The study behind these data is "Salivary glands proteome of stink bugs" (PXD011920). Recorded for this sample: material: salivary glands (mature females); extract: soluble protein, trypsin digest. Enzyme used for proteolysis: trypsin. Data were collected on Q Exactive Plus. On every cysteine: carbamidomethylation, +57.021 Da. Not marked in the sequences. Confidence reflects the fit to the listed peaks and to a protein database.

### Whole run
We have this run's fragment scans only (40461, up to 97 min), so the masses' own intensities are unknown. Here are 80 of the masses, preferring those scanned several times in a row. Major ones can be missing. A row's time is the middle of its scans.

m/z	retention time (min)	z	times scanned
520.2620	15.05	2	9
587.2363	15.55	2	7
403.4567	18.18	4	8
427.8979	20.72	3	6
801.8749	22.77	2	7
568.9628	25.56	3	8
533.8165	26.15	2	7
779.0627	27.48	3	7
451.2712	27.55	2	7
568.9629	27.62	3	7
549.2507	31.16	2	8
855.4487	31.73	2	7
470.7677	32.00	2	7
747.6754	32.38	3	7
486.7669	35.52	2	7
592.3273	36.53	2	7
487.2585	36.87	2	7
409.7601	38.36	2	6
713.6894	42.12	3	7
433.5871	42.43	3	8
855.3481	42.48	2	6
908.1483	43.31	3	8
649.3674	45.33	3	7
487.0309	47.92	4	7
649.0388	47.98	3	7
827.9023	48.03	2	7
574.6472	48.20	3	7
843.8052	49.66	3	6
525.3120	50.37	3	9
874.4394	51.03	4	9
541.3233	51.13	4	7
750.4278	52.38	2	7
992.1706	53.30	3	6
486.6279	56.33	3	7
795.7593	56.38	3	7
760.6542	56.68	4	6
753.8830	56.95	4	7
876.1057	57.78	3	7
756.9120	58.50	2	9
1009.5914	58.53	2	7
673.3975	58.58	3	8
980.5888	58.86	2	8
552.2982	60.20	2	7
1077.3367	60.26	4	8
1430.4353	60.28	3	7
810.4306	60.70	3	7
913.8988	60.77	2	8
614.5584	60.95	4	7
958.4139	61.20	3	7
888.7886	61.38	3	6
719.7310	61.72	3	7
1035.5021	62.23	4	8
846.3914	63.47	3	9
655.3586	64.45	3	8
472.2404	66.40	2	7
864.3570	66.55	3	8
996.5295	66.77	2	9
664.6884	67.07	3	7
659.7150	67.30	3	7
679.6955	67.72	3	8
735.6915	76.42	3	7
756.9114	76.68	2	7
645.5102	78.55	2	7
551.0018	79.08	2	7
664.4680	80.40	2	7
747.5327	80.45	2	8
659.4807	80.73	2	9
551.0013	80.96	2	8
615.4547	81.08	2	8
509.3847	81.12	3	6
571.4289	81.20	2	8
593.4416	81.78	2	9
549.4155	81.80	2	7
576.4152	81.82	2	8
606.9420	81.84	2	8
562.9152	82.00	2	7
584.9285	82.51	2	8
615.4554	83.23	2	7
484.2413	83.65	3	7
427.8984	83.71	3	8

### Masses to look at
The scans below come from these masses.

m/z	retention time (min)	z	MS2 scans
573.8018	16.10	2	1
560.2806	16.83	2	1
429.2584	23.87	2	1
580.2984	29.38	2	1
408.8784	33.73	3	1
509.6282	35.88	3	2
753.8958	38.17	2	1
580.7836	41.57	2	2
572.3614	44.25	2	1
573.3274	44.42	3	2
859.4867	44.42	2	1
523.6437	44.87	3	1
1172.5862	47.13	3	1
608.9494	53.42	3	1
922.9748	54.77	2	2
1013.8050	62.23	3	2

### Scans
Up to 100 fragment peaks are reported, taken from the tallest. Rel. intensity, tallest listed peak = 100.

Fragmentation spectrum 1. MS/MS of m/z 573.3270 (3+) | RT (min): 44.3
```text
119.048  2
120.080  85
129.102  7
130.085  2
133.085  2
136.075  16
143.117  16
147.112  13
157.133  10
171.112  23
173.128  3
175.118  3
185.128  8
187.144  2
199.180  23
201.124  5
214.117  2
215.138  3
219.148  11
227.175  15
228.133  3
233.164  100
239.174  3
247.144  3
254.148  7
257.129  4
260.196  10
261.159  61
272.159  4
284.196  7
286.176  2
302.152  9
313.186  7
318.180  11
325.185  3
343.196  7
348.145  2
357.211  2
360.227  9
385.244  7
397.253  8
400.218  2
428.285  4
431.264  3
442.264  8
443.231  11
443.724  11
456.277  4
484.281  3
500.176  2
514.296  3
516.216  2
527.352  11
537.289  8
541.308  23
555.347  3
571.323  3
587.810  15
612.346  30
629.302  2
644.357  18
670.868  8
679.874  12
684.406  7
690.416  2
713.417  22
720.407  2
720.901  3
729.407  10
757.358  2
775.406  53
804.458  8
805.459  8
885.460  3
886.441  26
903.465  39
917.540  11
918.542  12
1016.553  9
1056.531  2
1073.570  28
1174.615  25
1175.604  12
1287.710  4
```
Candidates:
1. LFVALTGIQYAGSHLK (high)
Interpreted peaks: imm. F 120.080, y1-H2O 129.102, y1-NH3 130.085, imm. Y 136.075, internal VA-CO 143.117, y1 147.112, internal AL-CO 157.133, internal VA 171.112, internal AL 185.128, internal LT-CO 187.144, internal LT 215.138, internal FV-CO 219.148, a2 233.164, internal FV 247.144, internal LTG-H2O 254.148, y2 260.196, b2 261.159, internal LTG 272.159, internal VAL 284.196, internal ALT 286.176, internal FVA 318.180, internal ALTG 343.196, b3 360.227, internal VALT 385.244, y3 397.253, internal TGIQ 400.218, b4 431.264, y8-H2O^2 443.231, y8-NH3^2 443.724, y4 484.281, y10^2 537.289, y5 541.308, y11^2 587.810, y6 612.346, y12^2 644.357, y13-H2O^2 670.868, y13^2 679.874, b7-H2O 684.406, y14-H2O^2 720.407, y14^2 729.407, y7 775.406, y8-H2O 885.460, y8-NH3 886.441, y8 903.465, y9 1016.553, y10 1073.570, y11 1174.615, y12 1287.710

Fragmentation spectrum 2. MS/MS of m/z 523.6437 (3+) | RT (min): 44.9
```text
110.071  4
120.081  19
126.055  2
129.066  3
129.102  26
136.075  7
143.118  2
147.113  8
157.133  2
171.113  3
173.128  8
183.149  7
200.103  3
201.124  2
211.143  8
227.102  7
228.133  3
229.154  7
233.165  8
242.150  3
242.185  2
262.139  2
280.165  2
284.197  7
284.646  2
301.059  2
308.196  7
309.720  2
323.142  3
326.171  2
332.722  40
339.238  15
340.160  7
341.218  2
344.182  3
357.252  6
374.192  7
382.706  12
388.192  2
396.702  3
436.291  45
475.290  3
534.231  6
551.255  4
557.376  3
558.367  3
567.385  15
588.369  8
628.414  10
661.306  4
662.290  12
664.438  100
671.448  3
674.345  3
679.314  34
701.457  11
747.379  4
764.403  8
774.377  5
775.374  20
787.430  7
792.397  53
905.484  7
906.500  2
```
Candidates:
1. QGHLDQLLPPLKPL (high)
Interpreted peaks: imm. H 110.071, y2-H2O 211.143, y2 229.154, internal QL 242.150, internal LK 242.185, y5^2 284.197, internal LPP 308.196, b3 323.142, y6^2 332.722, y3-H2O 339.238, b6^2 340.160, y3 357.252, b7-NH3^2 388.192, b7^2 396.702, internal PPLK 436.291, b5-NH3 534.231, b5 551.255, y5 567.385, b6-H2O 661.306, b6-NH3 662.290, y6 664.438, b6 679.314, a7 764.403, b7-NH3 775.374, b7 792.397, b8 905.484

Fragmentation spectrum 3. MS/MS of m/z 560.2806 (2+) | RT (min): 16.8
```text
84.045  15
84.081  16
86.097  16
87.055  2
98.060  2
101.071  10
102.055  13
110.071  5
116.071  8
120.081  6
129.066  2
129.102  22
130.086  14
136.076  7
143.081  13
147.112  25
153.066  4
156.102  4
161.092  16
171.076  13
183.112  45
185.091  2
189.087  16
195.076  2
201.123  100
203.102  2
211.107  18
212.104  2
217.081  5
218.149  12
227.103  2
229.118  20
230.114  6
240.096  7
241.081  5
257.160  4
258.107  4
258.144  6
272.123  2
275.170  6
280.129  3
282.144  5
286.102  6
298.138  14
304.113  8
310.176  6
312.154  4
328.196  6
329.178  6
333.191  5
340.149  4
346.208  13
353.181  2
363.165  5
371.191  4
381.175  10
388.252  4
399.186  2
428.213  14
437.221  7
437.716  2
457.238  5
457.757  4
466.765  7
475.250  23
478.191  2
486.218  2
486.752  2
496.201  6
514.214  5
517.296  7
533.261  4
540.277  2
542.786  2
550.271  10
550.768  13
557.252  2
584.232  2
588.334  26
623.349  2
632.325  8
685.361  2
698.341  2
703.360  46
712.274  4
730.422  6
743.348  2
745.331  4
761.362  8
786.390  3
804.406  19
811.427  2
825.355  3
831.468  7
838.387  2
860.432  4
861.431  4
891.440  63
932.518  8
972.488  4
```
Candidates:
1. EVSTDLEQAK (high)
Interpreted peaks: imm. E-H2O 84.045, imm. K-NH3 84.081, imm. L/I 86.097, imm. Q 101.071, a1 102.055, y1-H2O 129.102, y1-NH3 130.086, y1 147.112, a2 201.123, b2-H2O 211.107, internal TD 217.081, y2 218.149, b2 229.118, internal EQ-CO 230.114, internal EQ-H2O 240.096, internal EQ 258.107, internal STD-H2O 286.102, b3-H2O 298.138, internal STD 304.113, y3-H2O 328.196, y3-NH3 329.178, y3 346.208, internal LEQ-H2O 353.181, internal LEQ 371.191, b4-H2O 399.186, y8-H2O^2 437.221, y4-H2O 457.238, y4 475.250, internal DLEQ 486.218, y9-H2O^2 486.752, b5-H2O 514.214, y5 588.334, y6 703.360, y7-H2O 786.390, y7 804.406, y8 891.440, y9-H2O 972.488
Likely co-fragmented peptide: STTTGHLIYK, charge 2, m/z 560.80; its peaks: b2 189.087, y2 310.176, b7 698.341, y6 730.422, b8 811.427, y7 831.468, y8 932.518

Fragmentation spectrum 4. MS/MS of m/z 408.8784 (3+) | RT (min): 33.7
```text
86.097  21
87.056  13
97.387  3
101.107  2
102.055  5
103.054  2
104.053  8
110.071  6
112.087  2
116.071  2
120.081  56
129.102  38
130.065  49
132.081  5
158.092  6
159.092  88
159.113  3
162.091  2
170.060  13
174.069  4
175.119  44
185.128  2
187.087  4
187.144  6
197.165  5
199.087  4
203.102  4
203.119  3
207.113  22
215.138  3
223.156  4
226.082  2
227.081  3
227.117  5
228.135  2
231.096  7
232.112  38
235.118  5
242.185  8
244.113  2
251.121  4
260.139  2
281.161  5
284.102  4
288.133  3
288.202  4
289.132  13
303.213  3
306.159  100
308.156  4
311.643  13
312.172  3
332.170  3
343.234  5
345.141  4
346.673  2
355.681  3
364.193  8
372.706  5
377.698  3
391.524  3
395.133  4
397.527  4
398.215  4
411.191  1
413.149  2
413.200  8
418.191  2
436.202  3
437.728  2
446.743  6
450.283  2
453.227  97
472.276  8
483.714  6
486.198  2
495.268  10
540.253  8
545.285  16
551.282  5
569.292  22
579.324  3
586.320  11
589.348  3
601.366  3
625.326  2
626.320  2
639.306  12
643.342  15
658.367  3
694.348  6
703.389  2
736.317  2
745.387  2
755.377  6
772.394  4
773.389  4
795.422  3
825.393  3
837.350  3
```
Candidates:
1. KLTENWFMR (high)
Interpreted peaks: imm. L/I 86.097, imm. N 87.056, a1 101.107, imm. E 102.055, imm. M 104.053, imm. R-NH3 112.087, imm. F 120.081, y1-NH3 158.092, imm. W 159.092, y1 175.119, internal LT-CO 187.144, internal TE-CO 203.102, internal LT 215.138, y3^2 227.117, internal TE 231.096, b2 242.185, y2-NH3 289.132, y2 306.159, y4-NH3^2 311.643, b3 343.234, internal TEN 345.141, b6-H2O^2 377.698, y3-NH3 436.202, y3 453.227, b4 472.276, y7-NH3^2 483.714, y8-NH3^2 540.253, b5-NH3 569.292, b5 586.320, y4 639.306, y5-NH3 736.317, b6-NH3 755.377, b6 772.394

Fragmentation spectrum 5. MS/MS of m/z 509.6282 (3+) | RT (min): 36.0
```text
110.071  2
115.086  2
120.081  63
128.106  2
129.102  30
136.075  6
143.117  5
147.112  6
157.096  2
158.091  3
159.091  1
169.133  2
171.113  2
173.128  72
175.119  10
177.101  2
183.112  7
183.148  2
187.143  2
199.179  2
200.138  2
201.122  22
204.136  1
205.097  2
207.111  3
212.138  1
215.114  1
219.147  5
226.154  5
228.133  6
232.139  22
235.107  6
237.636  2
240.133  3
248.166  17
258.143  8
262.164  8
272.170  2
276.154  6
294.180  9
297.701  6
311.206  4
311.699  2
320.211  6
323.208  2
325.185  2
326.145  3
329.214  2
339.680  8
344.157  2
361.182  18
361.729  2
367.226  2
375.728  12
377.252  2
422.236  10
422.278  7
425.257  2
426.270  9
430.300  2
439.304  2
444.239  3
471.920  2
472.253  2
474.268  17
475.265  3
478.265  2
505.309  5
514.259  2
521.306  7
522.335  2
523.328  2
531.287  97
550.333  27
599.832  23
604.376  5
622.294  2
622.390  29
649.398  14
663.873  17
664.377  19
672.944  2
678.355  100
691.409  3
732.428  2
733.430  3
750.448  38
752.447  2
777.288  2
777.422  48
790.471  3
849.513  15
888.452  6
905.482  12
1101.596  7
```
Candidates:
1. SIKPPVQVFGLEGR (high)
Interpreted peaks: imm. F 120.081, internal GL-CO 143.117, y1-NH3 158.091, internal GL 171.113, a2 173.128, y1 175.119, internal FG-CO 177.101, b2-H2O 183.112, internal VQ-CO 200.138, b2 201.122, internal FG 205.097, y2-NH3 215.114, internal KP 226.154, internal VQ 228.133, y2 232.139, y4^2 237.636, b5^2 262.164, internal PPV 294.180, b3-H2O 311.206, b6^2 311.699, internal KPP 323.208, internal PVQ 325.185, b3 329.214, y6^2 339.680, y3-NH3 344.157, y3 361.182, b7^2 375.728, internal PPVQ 422.236, b8^2 425.257, b4 426.270, y8-H2O^2 444.239, y4 474.268, b5-H2O 505.309, y5-NH3 514.259, internal PPVQV 521.306, y5 531.287, y11^2 599.832, b6-H2O 604.376, b6 622.390, y12^2 663.873, y12^2+i 664.377, y6 678.355, b7-NH3 733.430, b7 750.448, y7 777.422, b8 849.513, y8-NH3 888.452, y8 905.482, y10 1101.596

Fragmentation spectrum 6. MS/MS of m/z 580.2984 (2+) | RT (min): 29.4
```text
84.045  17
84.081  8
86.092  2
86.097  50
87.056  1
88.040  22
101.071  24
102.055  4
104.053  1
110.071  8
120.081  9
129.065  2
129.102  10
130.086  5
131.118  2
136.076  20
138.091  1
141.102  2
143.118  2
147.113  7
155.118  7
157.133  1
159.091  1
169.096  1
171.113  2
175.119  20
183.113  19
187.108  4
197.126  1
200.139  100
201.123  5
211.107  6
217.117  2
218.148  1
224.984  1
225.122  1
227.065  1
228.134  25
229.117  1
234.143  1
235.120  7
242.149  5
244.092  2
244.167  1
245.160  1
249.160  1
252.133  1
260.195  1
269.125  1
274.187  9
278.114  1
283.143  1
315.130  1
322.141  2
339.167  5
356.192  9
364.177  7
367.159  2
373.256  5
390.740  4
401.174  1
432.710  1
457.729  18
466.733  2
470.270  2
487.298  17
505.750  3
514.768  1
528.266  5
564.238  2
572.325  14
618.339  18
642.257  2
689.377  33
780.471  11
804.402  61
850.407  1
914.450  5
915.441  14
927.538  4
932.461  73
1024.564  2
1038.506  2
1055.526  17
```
Candidates:
1. NLQDAMNVVR (high)
Interpreted peaks: imm. Q-NH3 84.045, imm. L/I 86.097, a1 87.056, imm. D 88.040, imm. Q 101.071, imm. M 104.053, y1 175.119, a2 200.139, b2-NH3 211.107, b2 228.134, internal LQ 242.149, internal QD 244.092, y2 274.187, internal QDA 315.130, b3-NH3 339.167, b3 356.192, y3 373.256, y8-H2O^2 457.729, y8^2 466.733, y4-NH3 470.270, y4 487.298, y5 618.339, y6 689.377, y7 804.402, y8-H2O 914.450, y8-NH3 915.441, y8 932.461

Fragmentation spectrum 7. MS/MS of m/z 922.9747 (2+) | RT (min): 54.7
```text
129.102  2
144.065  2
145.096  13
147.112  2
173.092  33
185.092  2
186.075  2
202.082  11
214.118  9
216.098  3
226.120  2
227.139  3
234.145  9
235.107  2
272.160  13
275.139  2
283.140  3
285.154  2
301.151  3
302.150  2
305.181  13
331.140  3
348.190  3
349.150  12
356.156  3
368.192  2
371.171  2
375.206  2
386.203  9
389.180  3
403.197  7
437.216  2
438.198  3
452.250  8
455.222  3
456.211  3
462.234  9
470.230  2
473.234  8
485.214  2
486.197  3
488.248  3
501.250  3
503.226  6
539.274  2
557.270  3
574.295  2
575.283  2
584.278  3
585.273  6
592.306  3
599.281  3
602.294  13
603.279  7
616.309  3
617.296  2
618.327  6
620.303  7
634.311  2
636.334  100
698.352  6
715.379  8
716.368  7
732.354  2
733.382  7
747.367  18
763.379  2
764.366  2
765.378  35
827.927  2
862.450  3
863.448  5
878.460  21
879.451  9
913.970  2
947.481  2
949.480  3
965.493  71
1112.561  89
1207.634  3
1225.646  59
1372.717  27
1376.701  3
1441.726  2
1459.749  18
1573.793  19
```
Candidates: unknown

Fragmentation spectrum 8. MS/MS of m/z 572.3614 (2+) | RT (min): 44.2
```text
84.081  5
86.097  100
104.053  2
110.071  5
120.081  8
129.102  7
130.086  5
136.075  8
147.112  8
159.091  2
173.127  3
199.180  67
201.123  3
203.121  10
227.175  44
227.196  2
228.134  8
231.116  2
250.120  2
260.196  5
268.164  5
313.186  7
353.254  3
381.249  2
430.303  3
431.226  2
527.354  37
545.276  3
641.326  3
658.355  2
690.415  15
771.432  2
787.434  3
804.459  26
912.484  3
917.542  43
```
Candidates:
1. LLLNYPGLIK (high)
Interpreted peaks: imm. K-NH3 84.081, imm. L/I 86.097, y1-H2O 129.102, y1-NH3 130.086, imm. Y 136.075, y1 147.112, a2 199.180, b2 227.175, internal LN 228.134, y2 260.196, internal PGL 268.164, internal PGLI 381.249, y4 430.303, internal YPGL 431.226, y5 527.354, y6 690.415, b7 771.432, y7-NH3 787.434, y7 804.459, y8 917.542

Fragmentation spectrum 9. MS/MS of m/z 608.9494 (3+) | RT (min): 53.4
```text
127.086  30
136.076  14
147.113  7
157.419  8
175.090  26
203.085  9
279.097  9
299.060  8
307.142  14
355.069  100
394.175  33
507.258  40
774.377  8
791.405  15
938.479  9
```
Candidates:
1. AMYDTFSAFGNILSCK (fairly high)
Interpreted peaks: imm. Y 136.076, y1 147.113, a2 175.090, b2 203.085, internal YD 279.097, y2 307.142, y3 394.175, y4 507.258, y7-NH3 774.377, y7 791.405, y8 938.479

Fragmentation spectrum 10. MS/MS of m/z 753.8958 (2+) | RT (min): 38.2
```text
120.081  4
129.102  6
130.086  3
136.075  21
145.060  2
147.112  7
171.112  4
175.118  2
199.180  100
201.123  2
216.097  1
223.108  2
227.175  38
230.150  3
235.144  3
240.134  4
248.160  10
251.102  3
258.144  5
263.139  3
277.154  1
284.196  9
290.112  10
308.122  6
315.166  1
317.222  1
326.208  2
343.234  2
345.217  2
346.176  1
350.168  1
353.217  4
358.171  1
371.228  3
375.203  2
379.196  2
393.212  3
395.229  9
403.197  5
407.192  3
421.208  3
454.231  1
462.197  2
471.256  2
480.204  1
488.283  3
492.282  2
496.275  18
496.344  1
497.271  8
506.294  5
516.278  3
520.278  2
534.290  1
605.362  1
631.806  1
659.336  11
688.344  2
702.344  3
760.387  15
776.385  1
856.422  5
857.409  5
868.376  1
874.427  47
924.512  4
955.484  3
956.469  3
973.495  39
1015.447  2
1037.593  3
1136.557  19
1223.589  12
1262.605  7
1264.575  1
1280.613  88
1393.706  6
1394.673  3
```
Candidates:
1. LLGSYVNTYTFTK (high)
Interpreted peaks: imm. F 120.081, y1-H2O 129.102, y1-NH3 130.086, imm. Y 136.075, internal GS 145.060, y1 147.112, internal LG 171.112, a2 199.180, internal NT 216.097, internal SY-CO 223.108, b2 227.175, y2-H2O 230.150, internal YV-CO 235.144, internal LGS-H2O 240.134, y2 248.160, internal SY 251.102, internal LGS 258.144, internal YV 263.139, b3 284.196, internal GSY-H2O 290.112, internal GSY 308.122, internal VNT 315.166, a4 343.234, internal SYV 350.168, b4-H2O 353.217, b4 371.228, y3 395.229, internal GSYV 407.192, internal LGSY 421.208, internal NTYT 480.204, y4 496.275, a5 506.294, b5-H2O 516.278, b5 534.290, y11-H2O^2 631.806, y5 659.336, y12-H2O^2 688.344, y6 760.387, y7-H2O 856.422, y7-NH3 857.409, y7 874.427, y8-H2O 955.484, y8-NH3 956.469, y8 973.495, y9 1136.557, y10 1223.589, y11-H2O 1262.605, y11 1280.613, y12 1393.706

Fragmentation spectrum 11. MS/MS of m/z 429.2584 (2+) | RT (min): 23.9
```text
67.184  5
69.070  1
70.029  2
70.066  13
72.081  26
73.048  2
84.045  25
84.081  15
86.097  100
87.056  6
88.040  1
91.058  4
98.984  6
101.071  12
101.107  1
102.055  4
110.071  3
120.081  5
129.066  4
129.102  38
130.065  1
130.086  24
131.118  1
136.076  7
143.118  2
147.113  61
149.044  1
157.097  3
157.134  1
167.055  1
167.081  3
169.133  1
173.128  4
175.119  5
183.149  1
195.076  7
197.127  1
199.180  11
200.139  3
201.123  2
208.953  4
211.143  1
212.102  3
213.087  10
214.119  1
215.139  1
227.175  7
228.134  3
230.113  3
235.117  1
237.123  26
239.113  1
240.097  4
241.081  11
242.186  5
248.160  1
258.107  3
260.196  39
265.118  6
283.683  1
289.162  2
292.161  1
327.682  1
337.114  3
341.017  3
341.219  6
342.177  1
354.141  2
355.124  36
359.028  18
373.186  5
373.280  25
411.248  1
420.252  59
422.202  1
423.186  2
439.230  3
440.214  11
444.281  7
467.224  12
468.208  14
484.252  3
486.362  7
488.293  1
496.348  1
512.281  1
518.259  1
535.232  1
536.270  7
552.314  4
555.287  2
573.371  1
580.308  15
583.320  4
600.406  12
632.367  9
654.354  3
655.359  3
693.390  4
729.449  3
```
Candidates:
1. QENLILK (high)
Interpreted peaks: imm. E-H2O 84.045, imm. K-NH3 84.081, imm. L/I 86.097, imm. N 87.056, a1 101.071, imm. K 101.107, imm. E 102.055, y1-H2O 129.102, y1-NH3 130.086, y1 147.113, internal LI-CO 199.180, internal NL-CO 200.139, internal LI 227.175, internal NL 228.134, a2 230.113, b2-H2O 240.097, b2-NH3 241.081, y2-H2O 242.186, b2 258.107, y2 260.196, internal NLI 341.219, b3-H2O 354.141, b3-NH3 355.124, y3 373.280, precursor-H2O^2 420.252, b4-H2O 467.224, b4-NH3 468.208, y4 486.362, b5-H2O 580.308, y5 600.406, b6-H2O 693.390, y6 729.449

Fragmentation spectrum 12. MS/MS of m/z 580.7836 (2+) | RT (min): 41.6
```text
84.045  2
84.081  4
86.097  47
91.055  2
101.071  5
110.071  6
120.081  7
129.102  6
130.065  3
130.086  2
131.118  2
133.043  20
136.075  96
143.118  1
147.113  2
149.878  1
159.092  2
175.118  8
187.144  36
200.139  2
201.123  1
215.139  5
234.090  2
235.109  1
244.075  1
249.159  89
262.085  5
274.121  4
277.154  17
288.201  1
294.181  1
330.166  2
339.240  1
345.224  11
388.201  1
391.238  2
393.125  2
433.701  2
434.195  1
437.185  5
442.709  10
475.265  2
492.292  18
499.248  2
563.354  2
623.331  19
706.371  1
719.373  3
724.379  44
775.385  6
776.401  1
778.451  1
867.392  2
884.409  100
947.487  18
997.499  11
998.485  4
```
Candidates:
1. YLCTMFGLR (high)
Interpreted peaks: imm. L/I 86.097, imm. F 120.081, imm. C(cam) 133.043, imm. Y 136.075, y1 175.118, internal CT-CO 234.090, internal CT-H2O 244.075, a2 249.159, internal CT 262.085, internal LC 274.121, b2 277.154, y2 288.201, y3 345.224, internal CTM 393.125, y7-H2O^2 433.701, y7-NH3^2 434.195, b3 437.185, y7^2 442.709, y4-NH3 475.265, y4 492.292, y8^2 499.248, y5 623.331, y6-H2O 706.371, y6 724.379, y7 884.409, y8 997.499

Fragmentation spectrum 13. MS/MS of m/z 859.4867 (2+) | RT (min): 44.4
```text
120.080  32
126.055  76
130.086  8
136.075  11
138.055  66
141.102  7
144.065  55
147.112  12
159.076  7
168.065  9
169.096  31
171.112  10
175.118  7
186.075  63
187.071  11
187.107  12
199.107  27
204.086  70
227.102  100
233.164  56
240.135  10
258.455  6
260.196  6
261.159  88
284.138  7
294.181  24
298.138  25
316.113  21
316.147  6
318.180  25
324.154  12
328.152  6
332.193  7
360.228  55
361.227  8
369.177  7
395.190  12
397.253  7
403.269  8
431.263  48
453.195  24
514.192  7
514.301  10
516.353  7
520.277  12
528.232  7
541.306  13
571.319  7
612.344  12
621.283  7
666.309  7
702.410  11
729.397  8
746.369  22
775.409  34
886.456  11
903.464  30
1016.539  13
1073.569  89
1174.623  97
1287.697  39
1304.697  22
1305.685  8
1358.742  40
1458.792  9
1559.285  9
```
The same neutral mass as scan 1, at another charge and at about the same time. The peaks in common include that scan's y6, y7, y8, y9, y10, y11, y12 and y14^2.
Candidates:
1. LFVALTGIQYAGSHLK (high)
Interpreted peaks: imm. F 120.080, y1-NH3 130.086, imm. Y 136.075, y1 147.112, internal TG 159.076, internal VA 171.112, a2 233.164, y2 260.196, b2 261.159, internal FVA 318.180, b3 360.228, y3 397.253, a4 403.269, b4 431.263, y5 541.306, y6 612.344, b7 702.410, y14^2 729.397, y7 775.409, y8 903.464, y9 1016.539, y10 1073.569, y11 1174.623, y12 1287.697, b13-NH3 1304.697, y13 1358.742

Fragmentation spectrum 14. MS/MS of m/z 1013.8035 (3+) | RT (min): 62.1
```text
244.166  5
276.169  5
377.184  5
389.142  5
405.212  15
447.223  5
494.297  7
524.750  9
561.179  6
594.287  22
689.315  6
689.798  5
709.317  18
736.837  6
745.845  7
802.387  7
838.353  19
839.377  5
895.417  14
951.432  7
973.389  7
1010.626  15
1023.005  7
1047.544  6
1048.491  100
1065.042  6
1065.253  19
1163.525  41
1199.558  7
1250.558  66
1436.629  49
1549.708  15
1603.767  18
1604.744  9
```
Candidates:
1. FKEPPAFGPMCDLLWSDPLEDFGNEK (high)
Interpreted peaks: b2 276.169, internal WSD 389.142, b3 405.212, y4 447.223, y9^2 524.750, y5 594.287, b12^2 689.315, y6 709.317, b13-H2O^2 736.837, b13^2 745.845, b14^2 802.387, y7 838.353, b15^2 895.417, y8 951.432, y9 1048.491, y10 1163.525, y11 1250.558, y12 1436.629, y13 1549.708, b14 1603.767

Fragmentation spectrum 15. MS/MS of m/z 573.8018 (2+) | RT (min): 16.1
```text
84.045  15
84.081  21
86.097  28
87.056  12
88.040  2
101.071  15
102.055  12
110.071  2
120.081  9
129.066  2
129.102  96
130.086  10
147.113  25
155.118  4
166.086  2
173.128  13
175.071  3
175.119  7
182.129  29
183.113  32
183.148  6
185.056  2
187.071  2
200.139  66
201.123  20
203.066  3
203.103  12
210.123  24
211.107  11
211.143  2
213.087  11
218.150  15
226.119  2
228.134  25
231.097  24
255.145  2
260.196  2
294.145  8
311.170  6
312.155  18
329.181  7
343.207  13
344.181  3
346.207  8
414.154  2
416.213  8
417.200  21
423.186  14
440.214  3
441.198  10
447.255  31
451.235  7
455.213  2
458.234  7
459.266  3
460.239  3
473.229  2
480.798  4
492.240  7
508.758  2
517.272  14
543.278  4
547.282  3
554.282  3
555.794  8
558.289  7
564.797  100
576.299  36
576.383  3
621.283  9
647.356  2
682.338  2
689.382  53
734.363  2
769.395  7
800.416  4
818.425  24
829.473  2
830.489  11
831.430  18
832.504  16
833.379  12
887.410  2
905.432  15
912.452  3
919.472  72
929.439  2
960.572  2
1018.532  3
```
Candidates:
1. QVTELETQAK (high)
Interpreted peaks: imm. E-H2O 84.045, imm. K-NH3 84.081, imm. L/I 86.097, a1 101.071, imm. E 102.055, y1-H2O 129.102, y1-NH3 130.086, y1 147.113, a2 200.139, y2-NH3 201.123, internal TE-CO 203.103, b2-H2O 210.123, b2-NH3 211.107, internal TE-H2O 213.087, y2 218.150, b2 228.134, internal TE 231.097, b3-H2O 311.170, b3-NH3 312.155, b3 329.181, internal TEL 344.181, y3 346.207, b4-H2O 440.214, b4-NH3 441.198, y4 447.255, y8-H2O^2 451.235, y8^2 460.239, b5-NH3 554.282, y5-H2O 558.289, precursor-H2O^2 564.797, y5 576.299, b6-H2O 682.338, y6 689.382, y7-H2O 800.416, y7 818.425, y8 919.472, y9 1018.532

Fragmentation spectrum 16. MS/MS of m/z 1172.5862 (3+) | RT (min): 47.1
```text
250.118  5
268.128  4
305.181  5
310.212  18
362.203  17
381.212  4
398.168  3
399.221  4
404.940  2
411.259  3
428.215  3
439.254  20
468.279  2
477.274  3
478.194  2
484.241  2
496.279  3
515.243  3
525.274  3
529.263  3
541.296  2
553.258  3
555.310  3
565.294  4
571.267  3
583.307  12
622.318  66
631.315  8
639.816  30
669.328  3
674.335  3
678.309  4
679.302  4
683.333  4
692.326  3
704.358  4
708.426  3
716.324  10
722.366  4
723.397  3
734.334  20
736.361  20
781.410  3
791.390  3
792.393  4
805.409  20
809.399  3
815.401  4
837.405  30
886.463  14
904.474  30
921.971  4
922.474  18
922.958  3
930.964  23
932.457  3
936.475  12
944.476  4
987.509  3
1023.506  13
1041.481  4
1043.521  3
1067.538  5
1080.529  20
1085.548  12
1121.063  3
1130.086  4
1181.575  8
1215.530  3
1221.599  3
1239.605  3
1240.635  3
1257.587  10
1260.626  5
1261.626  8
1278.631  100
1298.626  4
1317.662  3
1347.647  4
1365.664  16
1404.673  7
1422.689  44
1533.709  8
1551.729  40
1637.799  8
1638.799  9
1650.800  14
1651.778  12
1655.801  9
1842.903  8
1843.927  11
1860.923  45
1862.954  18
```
Candidates:
1. LIYSSSATVYGDPTSLPLVEGSPTGSVTNPYGGTK (high)
Interpreted peaks: y3 305.181, internal PLV 310.212, y4 362.203, internal PTSL 399.221, internal SLPL 411.259, internal PLVE 439.254, b4 477.274, y5 525.274, internal PLVEGS 583.307, y6 622.318, y13-NH3^2 631.315, y13^2 639.816, y14-H2O^2 674.335, y14^2 683.333, b7-H2O 704.358, b7 722.366, y7 736.361, b8-H2O 805.409, y8 837.405, b9-H2O 904.474, y19-H2O^2 921.971, b9 922.474, y19^2 930.964, y9 936.475, y20^2 987.509, y10 1023.506, b10-H2O 1067.538, y11 1080.529, b10 1085.548, y23-H2O^2 1121.063, y23^2 1130.086, y12 1181.575, b12-H2O 1239.605, b12 1257.587, y13-H2O 1260.626, y13-NH3 1261.626, y13 1278.631, y14-H2O 1347.647, y14 1365.664, y15-H2O 1404.673, y15 1422.689, y16-H2O 1533.709, y16 1551.729, b16-H2O 1637.799, b16-H2O+i 1638.799, y17 1650.800, b16 1655.801, y19-H2O 1842.903, y19-NH3 1843.927, y19 1860.923

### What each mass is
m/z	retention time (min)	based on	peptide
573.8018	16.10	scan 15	QVTELETQAK
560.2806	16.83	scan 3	EVSTDLEQAK
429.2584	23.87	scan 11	QENLILK
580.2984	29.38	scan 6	NLQDAMNVVR
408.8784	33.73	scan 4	KLTENWFMR
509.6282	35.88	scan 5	SIKPPVQVFGLEGR
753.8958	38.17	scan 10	LLGSYVNTYTFTK
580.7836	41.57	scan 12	YLCTMFGLR
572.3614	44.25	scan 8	LLLNYPGLIK
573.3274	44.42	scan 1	LFVALTGIQYAGSHLK
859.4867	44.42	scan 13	LFVALTGIQYAGSHLK
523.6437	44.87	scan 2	QGHLDQLLPPLKPL
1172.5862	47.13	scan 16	LIYSSSATVYGDPTSLPLVEGSPTGSVTNPYGGTK
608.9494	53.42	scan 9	AMYDTFSAFGNILSCK
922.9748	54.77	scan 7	no label
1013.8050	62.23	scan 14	FKEPPAFGPMCDLLWSDPLEDFGNEK